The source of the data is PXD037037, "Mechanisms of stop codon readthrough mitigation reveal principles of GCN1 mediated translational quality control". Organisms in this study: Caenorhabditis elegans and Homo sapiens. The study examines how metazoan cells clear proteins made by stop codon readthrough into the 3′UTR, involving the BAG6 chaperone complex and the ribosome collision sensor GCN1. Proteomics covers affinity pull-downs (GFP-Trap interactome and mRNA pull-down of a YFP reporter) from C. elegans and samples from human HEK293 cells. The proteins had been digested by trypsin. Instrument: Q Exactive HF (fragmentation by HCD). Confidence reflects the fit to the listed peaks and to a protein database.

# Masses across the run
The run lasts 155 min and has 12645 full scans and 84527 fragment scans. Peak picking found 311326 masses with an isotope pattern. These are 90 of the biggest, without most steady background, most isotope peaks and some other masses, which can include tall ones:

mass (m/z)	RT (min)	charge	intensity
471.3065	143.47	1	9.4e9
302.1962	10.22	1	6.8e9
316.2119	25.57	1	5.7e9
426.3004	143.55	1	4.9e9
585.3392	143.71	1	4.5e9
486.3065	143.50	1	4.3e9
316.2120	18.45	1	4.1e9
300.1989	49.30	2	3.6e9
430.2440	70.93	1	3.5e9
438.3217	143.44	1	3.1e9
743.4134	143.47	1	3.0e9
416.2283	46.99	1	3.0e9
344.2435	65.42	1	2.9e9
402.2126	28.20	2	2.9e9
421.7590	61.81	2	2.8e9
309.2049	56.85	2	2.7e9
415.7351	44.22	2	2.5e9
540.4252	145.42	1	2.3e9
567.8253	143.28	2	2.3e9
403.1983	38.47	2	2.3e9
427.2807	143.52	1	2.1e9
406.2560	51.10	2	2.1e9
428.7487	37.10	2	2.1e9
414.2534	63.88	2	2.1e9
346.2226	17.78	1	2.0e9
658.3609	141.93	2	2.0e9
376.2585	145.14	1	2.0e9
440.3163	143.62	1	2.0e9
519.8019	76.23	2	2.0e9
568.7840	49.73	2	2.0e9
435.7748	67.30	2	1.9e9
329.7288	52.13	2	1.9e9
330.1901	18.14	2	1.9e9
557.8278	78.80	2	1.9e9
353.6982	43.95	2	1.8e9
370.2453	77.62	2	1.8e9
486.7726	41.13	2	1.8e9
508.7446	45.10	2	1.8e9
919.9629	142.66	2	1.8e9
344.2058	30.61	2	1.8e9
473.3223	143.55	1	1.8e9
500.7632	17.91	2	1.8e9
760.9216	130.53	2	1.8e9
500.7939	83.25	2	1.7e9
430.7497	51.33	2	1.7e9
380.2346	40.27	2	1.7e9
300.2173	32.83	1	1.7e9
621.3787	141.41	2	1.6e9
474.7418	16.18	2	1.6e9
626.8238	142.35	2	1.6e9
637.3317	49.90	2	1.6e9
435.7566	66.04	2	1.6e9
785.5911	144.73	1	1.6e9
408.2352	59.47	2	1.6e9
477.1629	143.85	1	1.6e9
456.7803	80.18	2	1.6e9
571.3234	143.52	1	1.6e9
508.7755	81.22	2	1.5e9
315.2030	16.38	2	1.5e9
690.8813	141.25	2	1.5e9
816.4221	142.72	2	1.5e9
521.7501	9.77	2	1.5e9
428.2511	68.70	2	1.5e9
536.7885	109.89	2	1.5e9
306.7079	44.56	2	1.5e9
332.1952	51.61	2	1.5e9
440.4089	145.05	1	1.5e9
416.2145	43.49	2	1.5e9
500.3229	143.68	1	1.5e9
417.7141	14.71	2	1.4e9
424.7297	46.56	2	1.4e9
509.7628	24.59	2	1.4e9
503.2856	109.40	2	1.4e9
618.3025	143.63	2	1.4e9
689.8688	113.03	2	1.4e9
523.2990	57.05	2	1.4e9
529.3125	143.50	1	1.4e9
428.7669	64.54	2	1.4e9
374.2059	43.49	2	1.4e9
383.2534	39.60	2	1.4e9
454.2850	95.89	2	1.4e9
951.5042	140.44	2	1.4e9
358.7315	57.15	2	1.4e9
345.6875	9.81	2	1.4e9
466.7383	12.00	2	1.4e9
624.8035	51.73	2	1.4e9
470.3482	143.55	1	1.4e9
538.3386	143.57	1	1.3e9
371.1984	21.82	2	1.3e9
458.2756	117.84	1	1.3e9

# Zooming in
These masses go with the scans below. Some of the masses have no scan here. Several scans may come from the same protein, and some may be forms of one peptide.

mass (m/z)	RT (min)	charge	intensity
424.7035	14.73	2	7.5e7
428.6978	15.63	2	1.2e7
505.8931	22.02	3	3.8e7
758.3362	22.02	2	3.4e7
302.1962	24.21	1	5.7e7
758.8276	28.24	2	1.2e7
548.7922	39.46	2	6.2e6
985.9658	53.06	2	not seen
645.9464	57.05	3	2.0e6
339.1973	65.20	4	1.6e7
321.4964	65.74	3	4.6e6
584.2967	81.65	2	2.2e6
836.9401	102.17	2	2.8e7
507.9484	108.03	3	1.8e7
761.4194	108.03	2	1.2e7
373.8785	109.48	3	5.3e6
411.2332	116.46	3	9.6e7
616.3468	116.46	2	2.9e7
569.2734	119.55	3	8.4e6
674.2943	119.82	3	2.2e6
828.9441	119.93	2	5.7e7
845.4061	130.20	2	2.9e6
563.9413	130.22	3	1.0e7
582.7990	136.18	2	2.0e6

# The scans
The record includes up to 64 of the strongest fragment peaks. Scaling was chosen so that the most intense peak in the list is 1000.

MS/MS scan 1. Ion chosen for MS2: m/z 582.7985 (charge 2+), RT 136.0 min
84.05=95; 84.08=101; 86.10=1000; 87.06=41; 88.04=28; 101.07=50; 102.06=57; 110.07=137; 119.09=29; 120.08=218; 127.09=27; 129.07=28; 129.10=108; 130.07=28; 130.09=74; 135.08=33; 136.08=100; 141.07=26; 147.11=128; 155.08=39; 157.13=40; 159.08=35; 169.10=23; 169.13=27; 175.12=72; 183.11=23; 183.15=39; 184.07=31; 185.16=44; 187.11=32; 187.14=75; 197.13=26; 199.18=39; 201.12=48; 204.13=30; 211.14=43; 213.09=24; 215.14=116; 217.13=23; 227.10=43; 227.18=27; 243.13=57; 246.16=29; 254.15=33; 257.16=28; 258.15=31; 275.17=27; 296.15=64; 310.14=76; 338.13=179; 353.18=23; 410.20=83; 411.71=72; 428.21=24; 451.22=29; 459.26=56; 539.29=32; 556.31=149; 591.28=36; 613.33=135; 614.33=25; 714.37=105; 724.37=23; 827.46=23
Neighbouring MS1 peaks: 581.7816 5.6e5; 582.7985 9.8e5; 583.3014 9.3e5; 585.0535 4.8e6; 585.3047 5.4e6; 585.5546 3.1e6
Plausible peptides:
#1 TFLDAQNDLK, 45%
#2 something else, 55%
Peak assignments: y1 (147.11), y1-H2O (129.10), y1-NH3 (130.09), internal-LDAQ (428.21), imm(Q-NH3) (84.05), imm(K-NH3) (84.08), imm(L/I) (86.10), imm(N) (87.06), imm(D) (88.04), imm(Q) (101.07), imm(F) (120.08)

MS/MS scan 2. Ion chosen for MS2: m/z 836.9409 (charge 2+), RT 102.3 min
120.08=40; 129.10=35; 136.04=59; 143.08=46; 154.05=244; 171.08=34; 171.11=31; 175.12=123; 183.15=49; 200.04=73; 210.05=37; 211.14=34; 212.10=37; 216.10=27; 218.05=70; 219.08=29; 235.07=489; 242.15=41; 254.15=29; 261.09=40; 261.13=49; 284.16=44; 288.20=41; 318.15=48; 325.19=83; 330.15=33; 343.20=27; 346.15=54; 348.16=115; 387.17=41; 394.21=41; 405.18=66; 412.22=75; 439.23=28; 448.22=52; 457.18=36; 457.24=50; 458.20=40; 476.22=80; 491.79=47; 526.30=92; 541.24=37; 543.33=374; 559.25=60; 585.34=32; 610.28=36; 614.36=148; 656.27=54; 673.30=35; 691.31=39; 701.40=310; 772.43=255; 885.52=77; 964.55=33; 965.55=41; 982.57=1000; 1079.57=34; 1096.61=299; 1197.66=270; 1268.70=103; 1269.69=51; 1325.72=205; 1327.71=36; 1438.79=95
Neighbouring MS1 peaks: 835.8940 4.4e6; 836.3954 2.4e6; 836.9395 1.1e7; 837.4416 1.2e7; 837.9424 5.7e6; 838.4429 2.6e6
Plausible peptides:
#1 SM(ox)LGATNPLASAPGTIR, 99%
Peak assignments: y1 (175.12), y2 (288.20), y5 (543.33), y6 (614.36), y7 (701.40), y8 (772.43), y9 (885.52), y10 (982.57), y10++ (491.79), y11 (1096.61), y12 (1197.66), y13 (1268.70), y14 (1325.72), b2 (235.07), b3 (348.16), b4 (405.18), b5 (476.22), b7 (691.31), y5-NH3 (526.30), y10-H2O (964.55), y10-NH3 (965.55), b2-CH4SO (171.08), b3-CH4SO (284.16), b3-H2O (330.15), b4-H2O (387.17), b5-CH4SO (412.22), b5-H2O (458.20), b6-H2O (559.25), b7-H2O (673.30), a5 (448.22), internal-LG (171.11), internal-PL-CO (183.15), internal-PL (211.14), internal-NP (212.10), internal-TN (216.10), internal-LGA (242.15), internal-M(ox)L (261.13), internal-M(ox)LG (318.15), internal-NPL (325.19), internal-LGAT (343.20)

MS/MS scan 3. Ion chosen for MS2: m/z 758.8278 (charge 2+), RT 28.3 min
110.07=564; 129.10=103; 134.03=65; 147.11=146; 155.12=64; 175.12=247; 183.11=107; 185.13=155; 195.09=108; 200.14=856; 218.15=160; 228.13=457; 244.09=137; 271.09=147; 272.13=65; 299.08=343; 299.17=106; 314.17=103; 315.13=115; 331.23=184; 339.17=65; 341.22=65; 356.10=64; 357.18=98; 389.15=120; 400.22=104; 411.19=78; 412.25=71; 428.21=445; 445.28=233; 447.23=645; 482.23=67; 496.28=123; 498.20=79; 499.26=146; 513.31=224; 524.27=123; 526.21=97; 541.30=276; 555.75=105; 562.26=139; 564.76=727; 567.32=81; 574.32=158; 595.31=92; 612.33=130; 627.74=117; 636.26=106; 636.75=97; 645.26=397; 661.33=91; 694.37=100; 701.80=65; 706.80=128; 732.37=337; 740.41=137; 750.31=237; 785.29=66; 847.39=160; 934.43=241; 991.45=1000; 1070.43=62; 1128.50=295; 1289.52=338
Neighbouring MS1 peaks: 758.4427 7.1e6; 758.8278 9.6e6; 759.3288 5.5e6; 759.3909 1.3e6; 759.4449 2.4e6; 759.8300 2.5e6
Plausible peptides:
#1 N(deam)IC(cam)HGSDAVDSANR, 85%
#2 something else, 15%
Peak assignments: y1 (175.12), y4 (447.23), y5 (562.26), y6 (661.33), y7 (732.37), y8 (847.39), y9 (934.43), y10 (991.45), y11 (1128.50), y11++ (564.76), b3 (389.15), b4 (526.21), b7 (785.29), b10 (1070.43), y2-NH3 (272.13), y11-H2O++ (555.75), y12-NH3++ (636.26), p-NH3++ (750.31), internal-HG (195.09), imm(H) (110.07)

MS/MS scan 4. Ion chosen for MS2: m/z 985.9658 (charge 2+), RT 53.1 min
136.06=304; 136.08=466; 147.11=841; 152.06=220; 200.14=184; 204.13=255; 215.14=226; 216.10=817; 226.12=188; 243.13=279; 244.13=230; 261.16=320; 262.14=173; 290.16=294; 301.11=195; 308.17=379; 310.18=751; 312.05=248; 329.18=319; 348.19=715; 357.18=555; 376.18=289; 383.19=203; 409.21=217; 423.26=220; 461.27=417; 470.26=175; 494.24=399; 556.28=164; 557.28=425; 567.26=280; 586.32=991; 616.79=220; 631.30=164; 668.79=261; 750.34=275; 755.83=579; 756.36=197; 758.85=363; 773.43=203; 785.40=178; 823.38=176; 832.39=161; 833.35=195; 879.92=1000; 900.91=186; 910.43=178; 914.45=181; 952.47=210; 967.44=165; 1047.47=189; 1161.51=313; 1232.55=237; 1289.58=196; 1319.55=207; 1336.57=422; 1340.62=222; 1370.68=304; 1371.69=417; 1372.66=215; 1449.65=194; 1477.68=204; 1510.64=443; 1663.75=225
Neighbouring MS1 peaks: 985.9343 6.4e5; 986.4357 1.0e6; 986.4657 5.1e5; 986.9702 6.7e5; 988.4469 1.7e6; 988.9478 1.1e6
Plausible peptides:
#1 GIHGEHSDSVGGVYDISNK, 99%
Peak assignments: y1 (147.11), y2 (261.16), y3 (348.19), y4 (461.27), y9 (952.47), y13 (1340.62), y14 (1477.68), y16 (1663.75), y16++ (832.39), y17++ (900.91), b3 (308.17), b5 (494.24), b6 (631.30), b8 (833.35), b12++ (567.26), b13 (1232.55), b13++ (616.79), b15 (1510.64), b15++ (755.83), y2-NH3 (244.13), y16-H2O++ (823.38), b3-H2O (290.16), imm(Y) (136.08)

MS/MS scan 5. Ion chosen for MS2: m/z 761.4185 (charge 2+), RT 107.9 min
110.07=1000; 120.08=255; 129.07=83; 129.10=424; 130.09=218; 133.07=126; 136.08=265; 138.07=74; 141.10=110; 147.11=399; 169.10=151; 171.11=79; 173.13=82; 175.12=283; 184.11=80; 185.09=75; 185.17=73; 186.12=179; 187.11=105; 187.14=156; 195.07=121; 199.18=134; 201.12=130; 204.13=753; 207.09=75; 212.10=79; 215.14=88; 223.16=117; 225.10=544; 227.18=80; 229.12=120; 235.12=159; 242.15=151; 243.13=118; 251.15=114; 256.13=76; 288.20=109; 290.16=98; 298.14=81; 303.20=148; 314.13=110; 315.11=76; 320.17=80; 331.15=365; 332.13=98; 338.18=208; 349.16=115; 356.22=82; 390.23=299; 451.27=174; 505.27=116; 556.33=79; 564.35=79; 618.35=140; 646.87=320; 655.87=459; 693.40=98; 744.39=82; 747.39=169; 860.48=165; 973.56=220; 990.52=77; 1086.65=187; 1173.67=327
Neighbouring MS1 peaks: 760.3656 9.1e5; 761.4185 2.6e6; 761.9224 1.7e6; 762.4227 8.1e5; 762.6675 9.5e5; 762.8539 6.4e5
Plausible peptides:
#1 NPHSIIIELDSVGK, 99%
Peak assignments: y1 (147.11), y2 (204.13), y3 (303.20), y4 (390.23), y5 (505.27), y6 (618.35), y7 (747.39), y8 (860.48), y9 (973.56), y10 (1086.65), y11 (1173.67), y12++ (655.87), b2 (212.10), b3 (349.16), y1-H2O (129.10), y1-NH3 (130.09), y2-H2O (186.12), y2-NH3 (187.11), y12-H2O++ (646.87), b2-NH3 (195.07), b3-H2O (331.15), a2 (184.11), internal-SI-CO (173.13), internal-II-CO (199.18), internal-SI (201.12), internal-HS-H2O (207.09), internal-IE-CO (215.14), internal-HS (225.10), internal-II (227.18), internal-LD (229.12), internal-PH (235.12), internal-IE (243.13), internal-HSI-H2O (320.17), internal-HSI (338.18), internal-IIE (356.22), internal-HSII (451.27), imm(H) (110.07)

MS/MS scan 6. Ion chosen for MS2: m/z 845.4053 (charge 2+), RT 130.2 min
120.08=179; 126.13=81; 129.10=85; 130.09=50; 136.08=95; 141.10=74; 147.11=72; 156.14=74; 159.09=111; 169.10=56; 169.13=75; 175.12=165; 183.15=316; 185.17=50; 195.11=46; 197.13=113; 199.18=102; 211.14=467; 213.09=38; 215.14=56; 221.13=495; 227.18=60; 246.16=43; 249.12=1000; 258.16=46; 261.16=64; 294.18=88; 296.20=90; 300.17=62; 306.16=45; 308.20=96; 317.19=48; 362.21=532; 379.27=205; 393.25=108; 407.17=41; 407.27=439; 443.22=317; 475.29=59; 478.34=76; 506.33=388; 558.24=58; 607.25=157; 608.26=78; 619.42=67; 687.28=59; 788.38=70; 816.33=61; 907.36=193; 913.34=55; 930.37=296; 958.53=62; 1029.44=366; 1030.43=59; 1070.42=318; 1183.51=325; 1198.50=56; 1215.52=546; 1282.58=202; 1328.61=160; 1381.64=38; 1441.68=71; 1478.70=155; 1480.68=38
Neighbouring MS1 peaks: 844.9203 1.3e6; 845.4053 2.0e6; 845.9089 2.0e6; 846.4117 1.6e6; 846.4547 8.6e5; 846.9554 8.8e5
Plausible peptides:
#1 TFLIWVNEEDHMR, 99%
Peak assignments: y1 (175.12), y2 (306.16), y3 (443.22), y4 (558.24), y5 (687.28), y6 (816.33), y7 (930.37), y8 (1029.44), y9 (1215.52), y9++ (608.26), y10 (1328.61), y11 (1441.68), b2 (249.12), b3 (362.21), b4 (475.29), y7-NH3 (913.34), y9-NH3 (1198.50), a2 (221.13), internal-LI-CO (199.18), internal-LI (227.18), internal-FL (261.16), internal-IW (300.17), imm(F) (120.08), imm(W) (159.09)

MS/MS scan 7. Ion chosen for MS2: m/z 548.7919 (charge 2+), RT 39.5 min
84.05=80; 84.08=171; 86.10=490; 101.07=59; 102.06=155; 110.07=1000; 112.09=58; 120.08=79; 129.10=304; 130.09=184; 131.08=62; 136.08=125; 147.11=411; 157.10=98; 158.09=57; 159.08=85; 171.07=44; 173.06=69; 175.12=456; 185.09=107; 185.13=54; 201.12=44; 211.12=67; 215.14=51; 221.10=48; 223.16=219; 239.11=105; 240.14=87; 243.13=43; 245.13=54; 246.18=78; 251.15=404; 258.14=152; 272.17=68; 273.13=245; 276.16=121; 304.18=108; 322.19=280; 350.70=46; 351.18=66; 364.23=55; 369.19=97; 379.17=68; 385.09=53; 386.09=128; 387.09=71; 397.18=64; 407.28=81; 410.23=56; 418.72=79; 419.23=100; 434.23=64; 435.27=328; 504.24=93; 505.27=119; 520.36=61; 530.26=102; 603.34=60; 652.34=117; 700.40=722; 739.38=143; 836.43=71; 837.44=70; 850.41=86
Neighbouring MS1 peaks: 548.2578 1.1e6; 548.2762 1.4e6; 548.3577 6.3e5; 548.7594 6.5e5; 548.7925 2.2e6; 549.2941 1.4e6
Plausible peptides:
#1 SATHPSLLDR, 99%
Peak assignments: y1 (175.12), y5 (603.34), y6 (700.40), y6++ (350.70), y7 (837.44), y7++ (419.23), y9++ (505.27), b2 (159.08), b4 (397.18), y1-NH3 (158.09), y7-H2O++ (410.23), b4-H2O (379.17), a2 (131.08), a4 (369.19), imm(L/I) (86.10), imm(H) (110.07), imm(R-NH3) (112.09)

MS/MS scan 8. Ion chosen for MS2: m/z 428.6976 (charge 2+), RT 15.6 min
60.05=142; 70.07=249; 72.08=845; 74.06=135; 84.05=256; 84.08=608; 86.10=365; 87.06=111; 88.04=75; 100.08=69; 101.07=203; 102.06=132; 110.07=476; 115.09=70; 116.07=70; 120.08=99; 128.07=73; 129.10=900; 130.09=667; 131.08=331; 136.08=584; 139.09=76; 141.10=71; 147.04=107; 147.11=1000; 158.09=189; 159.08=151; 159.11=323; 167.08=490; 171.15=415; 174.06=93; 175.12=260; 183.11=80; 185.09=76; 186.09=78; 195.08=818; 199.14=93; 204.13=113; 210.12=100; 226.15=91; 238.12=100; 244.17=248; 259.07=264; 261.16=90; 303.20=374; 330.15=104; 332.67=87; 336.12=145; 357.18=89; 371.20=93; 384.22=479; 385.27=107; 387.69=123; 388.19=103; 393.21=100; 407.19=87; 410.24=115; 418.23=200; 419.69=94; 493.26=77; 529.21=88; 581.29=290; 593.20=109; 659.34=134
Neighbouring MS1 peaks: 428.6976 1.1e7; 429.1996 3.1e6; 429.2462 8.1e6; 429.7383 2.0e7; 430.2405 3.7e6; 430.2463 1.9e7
Plausible peptides:
#1 QM(ox)YDGVK, 98%
Peak assignments: y1 (147.11), y3 (303.20), y4 (418.23), y5 (581.29), y1-H2O (129.10), y1-NH3 (130.09), b2-NH3 (259.07), b5-H2O (593.20), a1 (101.07), p-H2O++ (419.69), internal-YDG (336.12), imm(V) (72.08), imm(Q-NH3) (84.05), imm(K-NH3) (84.08), imm(D) (88.04), imm(Y) (136.08)

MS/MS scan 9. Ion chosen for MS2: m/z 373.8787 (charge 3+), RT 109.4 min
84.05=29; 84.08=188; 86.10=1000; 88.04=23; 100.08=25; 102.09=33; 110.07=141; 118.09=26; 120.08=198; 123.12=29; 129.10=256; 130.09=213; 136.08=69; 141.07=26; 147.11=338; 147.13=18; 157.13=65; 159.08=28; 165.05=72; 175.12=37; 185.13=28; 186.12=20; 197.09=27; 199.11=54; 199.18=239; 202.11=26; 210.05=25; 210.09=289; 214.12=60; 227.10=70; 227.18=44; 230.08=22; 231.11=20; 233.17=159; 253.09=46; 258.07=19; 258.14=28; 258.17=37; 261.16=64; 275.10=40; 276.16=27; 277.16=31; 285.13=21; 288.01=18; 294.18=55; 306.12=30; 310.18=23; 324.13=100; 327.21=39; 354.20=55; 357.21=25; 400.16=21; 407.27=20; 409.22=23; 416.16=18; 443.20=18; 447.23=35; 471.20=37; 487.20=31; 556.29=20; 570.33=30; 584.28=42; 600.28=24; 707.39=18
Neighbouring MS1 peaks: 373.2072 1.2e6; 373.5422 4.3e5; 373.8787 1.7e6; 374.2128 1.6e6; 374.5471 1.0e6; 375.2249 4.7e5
Plausible peptides:
#1 LIADH(ox)FLFK, 45%
#2 something else, 55%
Peak assignments: y1 (147.11), y2 (294.18), y3 (407.27), y5 (707.39), y5++ (354.20), y7++ (447.23), b2 (227.18), y1-H2O (129.10), y1-NH3 (130.09), y2-NH3 (277.16), a2 (199.18), internal-IA-CO (157.13), internal-IA (185.13), internal-FL-CO (233.17), internal-FL (261.16), internal-DH(ox)F (416.16), internal-ADH(ox)F (487.20), imm(K-NH3) (84.08), imm(L/I) (86.10), imm(D) (88.04), imm(H) (110.07), imm(F) (120.08)

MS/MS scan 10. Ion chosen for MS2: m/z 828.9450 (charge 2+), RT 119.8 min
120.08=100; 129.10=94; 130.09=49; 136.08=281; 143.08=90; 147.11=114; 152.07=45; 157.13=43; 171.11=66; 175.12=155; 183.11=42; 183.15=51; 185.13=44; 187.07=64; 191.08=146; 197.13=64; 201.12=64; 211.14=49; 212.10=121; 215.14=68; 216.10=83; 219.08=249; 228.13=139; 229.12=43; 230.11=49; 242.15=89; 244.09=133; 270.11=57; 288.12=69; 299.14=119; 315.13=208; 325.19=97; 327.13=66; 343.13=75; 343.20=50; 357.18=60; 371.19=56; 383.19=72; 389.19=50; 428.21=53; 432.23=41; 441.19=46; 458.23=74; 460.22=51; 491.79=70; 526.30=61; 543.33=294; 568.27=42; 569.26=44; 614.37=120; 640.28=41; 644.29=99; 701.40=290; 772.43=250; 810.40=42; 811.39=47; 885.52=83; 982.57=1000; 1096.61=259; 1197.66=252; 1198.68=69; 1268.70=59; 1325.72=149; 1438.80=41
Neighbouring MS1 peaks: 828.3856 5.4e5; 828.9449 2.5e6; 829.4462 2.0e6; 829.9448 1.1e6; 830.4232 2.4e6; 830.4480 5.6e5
Relative to scan 2, the neutral mass is about 15.99 Da lighter. Shared peaks include scan 2's y8, y9, y10, y10++, y11, y12, y13 and y14. Shifted by that mass: that scan's b2 to 219.08, b4 to 389.19, b5 to 460.22.
Plausible peptides:
#1 SMLGATNPLASAPGTIR, 99%
Peak assignments: y1 (175.12), y5 (543.33), y6 (614.37), y7 (701.40), y8 (772.43), y9 (885.52), y10 (982.57), y10++ (491.79), y11 (1096.61), y12 (1197.66), y13 (1268.70), y14 (1325.72), y15 (1438.80), b2 (219.08), b4 (389.19), b5 (460.22), y5-NH3 (526.30), a2 (191.08), a5 (432.23), internal-LA-CO (157.13), internal-LG (171.11), internal-PL-CO (183.15), internal-LA (185.13), internal-TI-H2O (197.13), internal-PL (211.14), internal-NP (212.10), internal-TI (215.14), internal-TN (216.10), internal-GAT (230.11), internal-LGA (242.15), internal-NPL (325.19), internal-LGAT (343.20)

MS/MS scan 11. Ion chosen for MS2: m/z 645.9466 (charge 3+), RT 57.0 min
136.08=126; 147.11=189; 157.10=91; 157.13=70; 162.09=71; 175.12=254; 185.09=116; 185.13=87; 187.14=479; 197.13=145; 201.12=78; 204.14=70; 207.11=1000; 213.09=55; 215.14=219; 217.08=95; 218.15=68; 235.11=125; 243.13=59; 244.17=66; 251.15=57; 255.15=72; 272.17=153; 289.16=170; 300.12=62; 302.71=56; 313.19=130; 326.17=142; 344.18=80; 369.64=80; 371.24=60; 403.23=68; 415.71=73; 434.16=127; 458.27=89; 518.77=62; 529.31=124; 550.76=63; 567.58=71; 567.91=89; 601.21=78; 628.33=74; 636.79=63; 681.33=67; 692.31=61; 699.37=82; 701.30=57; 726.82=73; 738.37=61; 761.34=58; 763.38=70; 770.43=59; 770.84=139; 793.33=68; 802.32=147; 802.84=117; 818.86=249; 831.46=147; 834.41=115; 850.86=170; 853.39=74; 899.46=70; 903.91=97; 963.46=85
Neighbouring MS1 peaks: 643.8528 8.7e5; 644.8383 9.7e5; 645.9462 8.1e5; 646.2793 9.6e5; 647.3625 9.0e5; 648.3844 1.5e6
Plausible peptides:
#1 SFPSDEGDHEASM(ox)ASVPR selected as M+1, 99%
Peak assignments: y1 (175.12), y2 (272.17), y3 (371.24), y4 (458.27), y5 (529.31), y7 (763.38), y8 (834.41), y9 (963.46), y10++ (550.76), y12++ (636.79), y13++ (701.30), y15++ (802.32), y16++ (850.86), y16+++ (567.58), b2 (235.11), y2-NH3 (255.15), y7-CH4SO (699.37), y9-CH4SO (899.46), y13-H2O++ (692.31), y15-H2O++ (793.33), y16-CH4SO++ (818.86), a2 (207.11), internal-PSD (300.12), y16+++ isotope (567.91)

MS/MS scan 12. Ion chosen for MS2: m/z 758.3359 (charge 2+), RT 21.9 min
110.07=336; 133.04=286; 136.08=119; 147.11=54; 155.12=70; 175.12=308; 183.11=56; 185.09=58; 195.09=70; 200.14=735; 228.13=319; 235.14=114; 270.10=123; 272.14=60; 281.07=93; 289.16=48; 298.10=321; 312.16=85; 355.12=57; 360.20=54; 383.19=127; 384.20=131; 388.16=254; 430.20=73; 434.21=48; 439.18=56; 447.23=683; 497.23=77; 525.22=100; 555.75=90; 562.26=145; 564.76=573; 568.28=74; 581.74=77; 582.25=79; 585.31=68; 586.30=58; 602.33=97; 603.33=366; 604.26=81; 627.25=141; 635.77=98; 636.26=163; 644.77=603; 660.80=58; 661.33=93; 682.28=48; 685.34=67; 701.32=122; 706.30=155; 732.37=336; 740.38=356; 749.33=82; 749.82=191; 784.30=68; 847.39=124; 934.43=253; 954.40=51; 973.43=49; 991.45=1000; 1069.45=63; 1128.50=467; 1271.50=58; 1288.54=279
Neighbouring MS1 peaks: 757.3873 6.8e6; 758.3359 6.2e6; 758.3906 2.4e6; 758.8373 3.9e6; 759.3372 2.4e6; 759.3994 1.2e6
Relative to scan 3, the neutral mass is about 0.98 Da lighter. Recurring here: scan 3's y5, y6, y7, y8, y9, y10, y11 and y11++. Shifted by that mass: scan 3's b3 to 388.16, b4 to 525.22, b7 to 784.30, b10 to 1069.45.
Plausible peptides:
#1 NIC(cam)HGSDAVDSANR, 99%
Peak assignments: y1 (175.12), y2 (289.16), y3 (360.20), y4 (447.23), y5 (562.26), y6 (661.33), y7 (732.37), y8 (847.39), y9 (934.43), y10 (991.45), y11 (1128.50), y11++ (564.76), y12 (1288.54), y12++ (644.77), b2 (228.13), b3 (388.16), b4 (525.22), b5 (582.25), b7 (784.30), b9 (954.40), b10 (1069.45), y2-NH3 (272.14), y4-NH3 (430.20), y10-H2O (973.43), y11-H2O++ (555.75), y12-NH3 (1271.50), y12-H2O++ (635.77), y12-NH3++ (636.26), a2 (200.14), a4 (497.23), p-H2O++ (749.33), p-NH3++ (749.82), internal-HG (195.09), internal-C(cam)H-CO (270.10), internal-C(cam)H (298.10), internal-C(cam)HG (355.12), imm(H) (110.07), imm(C(cam)) (133.04)

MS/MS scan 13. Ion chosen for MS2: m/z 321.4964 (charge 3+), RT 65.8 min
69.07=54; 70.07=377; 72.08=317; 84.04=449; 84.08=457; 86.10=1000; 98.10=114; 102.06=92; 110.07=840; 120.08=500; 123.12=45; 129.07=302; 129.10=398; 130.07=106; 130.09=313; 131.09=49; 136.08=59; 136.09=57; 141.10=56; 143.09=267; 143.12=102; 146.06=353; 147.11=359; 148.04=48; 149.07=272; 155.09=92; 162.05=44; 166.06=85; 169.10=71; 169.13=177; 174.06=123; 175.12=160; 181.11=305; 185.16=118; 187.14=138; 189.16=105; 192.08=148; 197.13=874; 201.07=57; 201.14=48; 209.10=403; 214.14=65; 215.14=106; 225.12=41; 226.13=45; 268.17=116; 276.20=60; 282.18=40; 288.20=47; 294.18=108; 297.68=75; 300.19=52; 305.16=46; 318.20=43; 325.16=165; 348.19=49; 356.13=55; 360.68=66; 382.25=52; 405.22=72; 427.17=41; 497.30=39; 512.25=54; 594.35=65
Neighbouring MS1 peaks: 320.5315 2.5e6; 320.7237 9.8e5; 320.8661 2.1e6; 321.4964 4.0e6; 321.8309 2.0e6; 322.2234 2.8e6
Plausible peptides:
#1 EIAHW(diox)FK, 75%
#2 something else, 25%
Peak assignments: y1 (147.11), y2 (294.18), y3 (512.25), y4++ (325.16), y5++ (360.68), y1-H2O (129.10), y1-NH3 (130.09), b2-H2O (225.12), a1 (102.06), a2 (215.14), internal-AHW(diox) (427.17), imm(E-H2O) (84.04), imm(K-NH3) (84.08), imm(L/I) (86.10), imm(H) (110.07), imm(F) (120.08)

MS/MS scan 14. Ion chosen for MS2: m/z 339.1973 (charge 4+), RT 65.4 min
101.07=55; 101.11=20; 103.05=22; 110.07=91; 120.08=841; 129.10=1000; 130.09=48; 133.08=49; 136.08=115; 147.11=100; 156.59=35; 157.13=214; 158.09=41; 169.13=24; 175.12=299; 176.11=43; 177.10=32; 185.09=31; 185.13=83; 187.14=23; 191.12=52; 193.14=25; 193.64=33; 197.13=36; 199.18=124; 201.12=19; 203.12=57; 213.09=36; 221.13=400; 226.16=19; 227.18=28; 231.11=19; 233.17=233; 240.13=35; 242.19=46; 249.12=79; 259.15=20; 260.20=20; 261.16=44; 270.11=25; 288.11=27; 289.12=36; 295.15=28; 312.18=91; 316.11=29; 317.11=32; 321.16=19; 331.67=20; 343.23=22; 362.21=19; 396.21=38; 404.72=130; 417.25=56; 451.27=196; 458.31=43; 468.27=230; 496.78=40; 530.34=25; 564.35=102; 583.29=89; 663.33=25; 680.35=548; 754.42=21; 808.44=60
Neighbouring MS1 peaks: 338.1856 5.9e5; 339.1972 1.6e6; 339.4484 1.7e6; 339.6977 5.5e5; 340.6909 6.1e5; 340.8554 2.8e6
Plausible peptides:
#1 TFIAIKPDGVHR, 99%
Peak assignments: y1 (175.12), y2 (312.18), y2++ (156.59), y4 (468.27), y5 (583.29), y6 (680.35), y7 (808.44), y7++ (404.72), y9++ (496.78), b2 (249.12), b3 (362.21), y1-NH3 (158.09), y2-NH3 (295.15), y6-NH3 (663.33), y6-H2O++ (331.67), y7-NH3++ (396.21), b2-H2O (231.11), a2 (221.13), internal-IA-CO (157.13), internal-PD-CO (185.09), internal-IA (185.13), internal-PD (213.09), internal-KP (226.16), internal-FI-CO (233.17), internal-IK (242.19), internal-FI (261.16), internal-PDG (270.11), imm(K) (101.11), imm(H) (110.07), imm(F) (120.08)

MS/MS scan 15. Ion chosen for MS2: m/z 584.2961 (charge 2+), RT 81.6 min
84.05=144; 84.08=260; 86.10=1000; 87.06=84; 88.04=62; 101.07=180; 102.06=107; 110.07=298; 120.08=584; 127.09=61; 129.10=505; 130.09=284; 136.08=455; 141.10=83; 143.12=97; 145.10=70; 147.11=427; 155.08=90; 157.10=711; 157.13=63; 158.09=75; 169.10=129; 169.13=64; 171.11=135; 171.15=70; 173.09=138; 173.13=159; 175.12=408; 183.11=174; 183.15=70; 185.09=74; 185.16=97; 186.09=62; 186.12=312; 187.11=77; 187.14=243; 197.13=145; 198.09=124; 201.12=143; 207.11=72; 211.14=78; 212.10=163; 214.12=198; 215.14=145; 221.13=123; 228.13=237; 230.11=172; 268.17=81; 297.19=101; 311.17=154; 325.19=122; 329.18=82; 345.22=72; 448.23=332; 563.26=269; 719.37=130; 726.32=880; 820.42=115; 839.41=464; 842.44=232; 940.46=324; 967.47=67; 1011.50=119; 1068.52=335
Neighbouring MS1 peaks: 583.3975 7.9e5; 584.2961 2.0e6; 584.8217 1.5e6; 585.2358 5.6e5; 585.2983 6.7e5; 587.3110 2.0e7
Plausible peptides:
#1 VGATLYDC(cam)IR, 99%
Peak assignments: y1 (175.12), y3 (448.23), y4 (563.26), y5 (726.32), y6 (839.41), y7 (940.46), y8 (1011.50), y9 (1068.52), b2 (157.10), b3 (228.13), b4 (329.18), y1-NH3 (158.09), b4-H2O (311.17), a2 (129.10), internal-AT-CO (145.10), internal-AT-H2O (155.08), internal-AT (173.09), internal-TL-CO (187.14), internal-TL-H2O (197.13), internal-GAT-H2O (212.10), internal-TL (215.14), internal-GAT (230.11), imm(L/I) (86.10), imm(D) (88.04), imm(Y) (136.08)

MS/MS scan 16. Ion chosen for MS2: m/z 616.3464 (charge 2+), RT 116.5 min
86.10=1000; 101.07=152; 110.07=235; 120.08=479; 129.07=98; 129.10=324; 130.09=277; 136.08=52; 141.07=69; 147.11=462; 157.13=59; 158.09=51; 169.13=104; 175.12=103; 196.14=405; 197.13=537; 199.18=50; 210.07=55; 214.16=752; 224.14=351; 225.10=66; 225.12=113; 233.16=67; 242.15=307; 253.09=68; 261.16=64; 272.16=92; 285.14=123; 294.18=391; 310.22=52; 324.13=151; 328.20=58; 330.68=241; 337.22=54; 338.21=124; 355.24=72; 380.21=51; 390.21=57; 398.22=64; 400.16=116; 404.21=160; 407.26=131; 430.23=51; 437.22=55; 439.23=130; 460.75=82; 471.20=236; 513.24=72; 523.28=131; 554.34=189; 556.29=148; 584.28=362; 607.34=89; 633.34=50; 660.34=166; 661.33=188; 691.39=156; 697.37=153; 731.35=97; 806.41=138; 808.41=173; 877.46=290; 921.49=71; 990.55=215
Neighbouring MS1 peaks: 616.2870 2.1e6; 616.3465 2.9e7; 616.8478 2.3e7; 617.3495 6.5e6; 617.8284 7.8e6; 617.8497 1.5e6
Plausible peptides:
#1 QLIADHFLFK, 99%
Peak assignments: y1 (147.11), y2 (294.18), y3 (407.26), y4 (554.34), y5 (691.39), y6 (806.41), y7 (877.46), y7++ (439.23), y8 (990.55), b2 (242.15), b3 (355.24), y1-H2O (129.10), y1-NH3 (130.09), y7-H2O++ (430.23), b2-H2O (224.14), b2-NH3 (225.12), b3-H2O (337.22), b3-NH3 (338.21), b5-H2O (523.28), b6-H2O (660.34), b6-NH3 (661.33), b6-H2O++ (330.68), b7-NH3 (808.41), b7-H2O++ (404.21), b8-NH3 (921.49), b8-H2O++ (460.75), a1 (101.07), a2 (214.16), p-H2O++ (607.34), internal-DH-CO (225.10), internal-FL-CO (233.16), internal-DH (253.09), internal-FL (261.16), internal-HF (285.14), internal-ADH (324.13), internal-HFL (398.22), internal-DHF (400.16), internal-IADH (437.22), internal-ADHF (471.20), internal-DHFL (513.24), imm(L/I) (86.10), imm(H) (110.07), imm(F) (120.08)

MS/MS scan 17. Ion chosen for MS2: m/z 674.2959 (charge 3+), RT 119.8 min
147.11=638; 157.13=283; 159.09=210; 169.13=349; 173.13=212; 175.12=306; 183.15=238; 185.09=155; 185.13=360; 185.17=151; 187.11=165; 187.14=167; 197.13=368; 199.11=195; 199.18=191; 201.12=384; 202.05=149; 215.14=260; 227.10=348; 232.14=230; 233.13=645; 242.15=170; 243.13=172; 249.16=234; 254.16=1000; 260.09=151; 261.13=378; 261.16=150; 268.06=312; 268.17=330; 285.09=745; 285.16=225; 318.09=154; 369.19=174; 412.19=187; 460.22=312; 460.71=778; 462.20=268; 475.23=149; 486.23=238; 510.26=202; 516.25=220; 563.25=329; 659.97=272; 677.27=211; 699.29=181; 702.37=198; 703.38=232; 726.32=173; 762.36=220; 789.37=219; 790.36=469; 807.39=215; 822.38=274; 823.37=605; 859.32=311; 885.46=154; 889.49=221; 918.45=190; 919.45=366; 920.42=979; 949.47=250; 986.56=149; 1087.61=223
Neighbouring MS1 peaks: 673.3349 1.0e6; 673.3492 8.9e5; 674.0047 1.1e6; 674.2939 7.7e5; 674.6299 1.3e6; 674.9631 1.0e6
Plausible peptides: unknown

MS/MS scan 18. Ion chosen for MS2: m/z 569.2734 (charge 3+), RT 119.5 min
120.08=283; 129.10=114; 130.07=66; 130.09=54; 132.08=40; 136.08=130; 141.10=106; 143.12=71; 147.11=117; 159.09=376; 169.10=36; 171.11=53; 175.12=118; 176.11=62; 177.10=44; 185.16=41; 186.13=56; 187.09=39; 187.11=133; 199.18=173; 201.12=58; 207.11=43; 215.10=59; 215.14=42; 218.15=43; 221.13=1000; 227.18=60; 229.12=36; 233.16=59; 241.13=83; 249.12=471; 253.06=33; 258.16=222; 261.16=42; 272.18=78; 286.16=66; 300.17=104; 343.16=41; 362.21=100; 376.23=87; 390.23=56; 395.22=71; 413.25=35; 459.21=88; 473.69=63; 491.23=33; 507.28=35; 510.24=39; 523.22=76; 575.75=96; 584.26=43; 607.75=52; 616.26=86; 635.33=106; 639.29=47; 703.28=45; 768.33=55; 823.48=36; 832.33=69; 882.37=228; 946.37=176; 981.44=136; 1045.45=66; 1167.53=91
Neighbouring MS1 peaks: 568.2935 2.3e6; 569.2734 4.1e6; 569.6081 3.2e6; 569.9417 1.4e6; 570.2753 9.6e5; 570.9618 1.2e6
Against scan 6, this peptide measures about 16.00 Da heavier. Recurring here: that scan's b2, b3 and y1. Moved by the same mass: scan 6's y3 to 459.21, y5 to 703.28, y6 to 832.33, y7 to 946.37, y8 to 1045.45.
Plausible peptides:
#1 TFLIWVNEEDHM(ox)R, 99%
Peak assignments: y1 (175.12), y3 (459.21), y5 (703.28), y6 (832.33), y7 (946.37), y7++ (473.69), y8 (1045.45), y8++ (523.22), y9++ (616.26), b2 (249.12), b3 (362.21), y3-CH4SO (395.22), y4-CH4SO (510.24), y5-CH4SO (639.29), y6-CH4SO (768.33), y7-CH4SO (882.37), y8-CH4SO (981.44), y8-CH4SO++ (491.23), y9-CH4SO (1167.53), y9-CH4SO++ (584.26), y9-NH3++ (607.75), a2 (221.13), internal-LI-CO (199.18), internal-LI (227.18), internal-FL-CO (233.16), internal-WV-CO (258.16), internal-FL (261.16), internal-IW-CO (272.18), internal-WV (286.16), internal-IW (300.17), internal-VNE (343.16), internal-LIW (413.25), imm(F) (120.08), imm(W) (159.09)

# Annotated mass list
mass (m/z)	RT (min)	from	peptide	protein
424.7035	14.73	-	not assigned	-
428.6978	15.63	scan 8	QM(ox)YDGVK	arginine kinase (O01854)
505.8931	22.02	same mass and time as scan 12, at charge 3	NIC(cam)HGSDAVDSANR	ndk-1
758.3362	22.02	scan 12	NIC(cam)HGSDAVDSANR	ndk-1
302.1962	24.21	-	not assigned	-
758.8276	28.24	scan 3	N(deam)IC(cam)HGSDAVDSANR	ndk-1
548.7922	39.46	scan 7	SATHPSLLDR	Strictosidine synthase conserved region domain-containing protein (O62265)
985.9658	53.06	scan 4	GIHGEHSDSVGGVYDISNK	arginine kinase (O01854)
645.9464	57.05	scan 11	SFPSDEGDHEASM(ox)ASVPR selected as M+1	ras-2
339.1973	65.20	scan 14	TFIAIKPDGVHR	ndk-1
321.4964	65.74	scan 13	EIAHW(diox)FK (uncertain)	ndk-1, if the peptide is right
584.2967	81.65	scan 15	VGATLYDC(cam)IR	arginine kinase (O01854)
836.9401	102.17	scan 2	SM(ox)LGATNPLASAPGTIR	ndk-1
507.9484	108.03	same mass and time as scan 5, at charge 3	NPHSIIIELDSVGK	Strictosidine synthase conserved region domain-containing protein (O62265)
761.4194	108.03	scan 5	NPHSIIIELDSVGK	Strictosidine synthase conserved region domain-containing protein (O62265)
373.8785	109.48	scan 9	LIADH(ox)FLFK (only a guess)	arginine kinase (O01854), if the peptide is right
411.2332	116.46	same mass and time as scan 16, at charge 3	QLIADHFLFK	arginine kinase (O01854)
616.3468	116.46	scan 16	QLIADHFLFK	arginine kinase (O01854)
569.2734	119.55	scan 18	TFLIWVNEEDHM(ox)R	arginine kinase (O01854)
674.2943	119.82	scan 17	not assigned	-
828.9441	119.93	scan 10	SMLGATNPLASAPGTIR	ndk-1
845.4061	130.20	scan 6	TFLIWVNEEDHMR	arginine kinase (O01854)
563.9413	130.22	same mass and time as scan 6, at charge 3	TFLIWVNEEDHMR	arginine kinase (O01854)
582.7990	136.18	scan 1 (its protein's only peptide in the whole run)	TFLDAQNDLK (only a guess)	C06H2.2, if the peptide is right (rests on one peptide)

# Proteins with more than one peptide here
- Scans 2, 3, 10, 12 and 14: 3 peptides of Nucleoside diphosphate kinase (ndk-1, Q93576). These scans cover residues 7-18, 89-105 and 115-128 of its 153 residues. Scan 13 may belong here too.
- Scans 4, 6, 8, 15, 16 and 18: 5 peptides of arginine kinase (CELE_F32B5.1, O01854). These scans cover residues 115-124, 251-260, 288-300, 380-398 and 411-417 of its 427 residues. Scan 9 may belong here too.
- Scans 5 and 7: 2 peptides of Strictosidine synthase conserved region domain-containing protein (CELE_F57C2.5, O62265). These scans cover residues 299-308 and 337-350 of its 391 residues.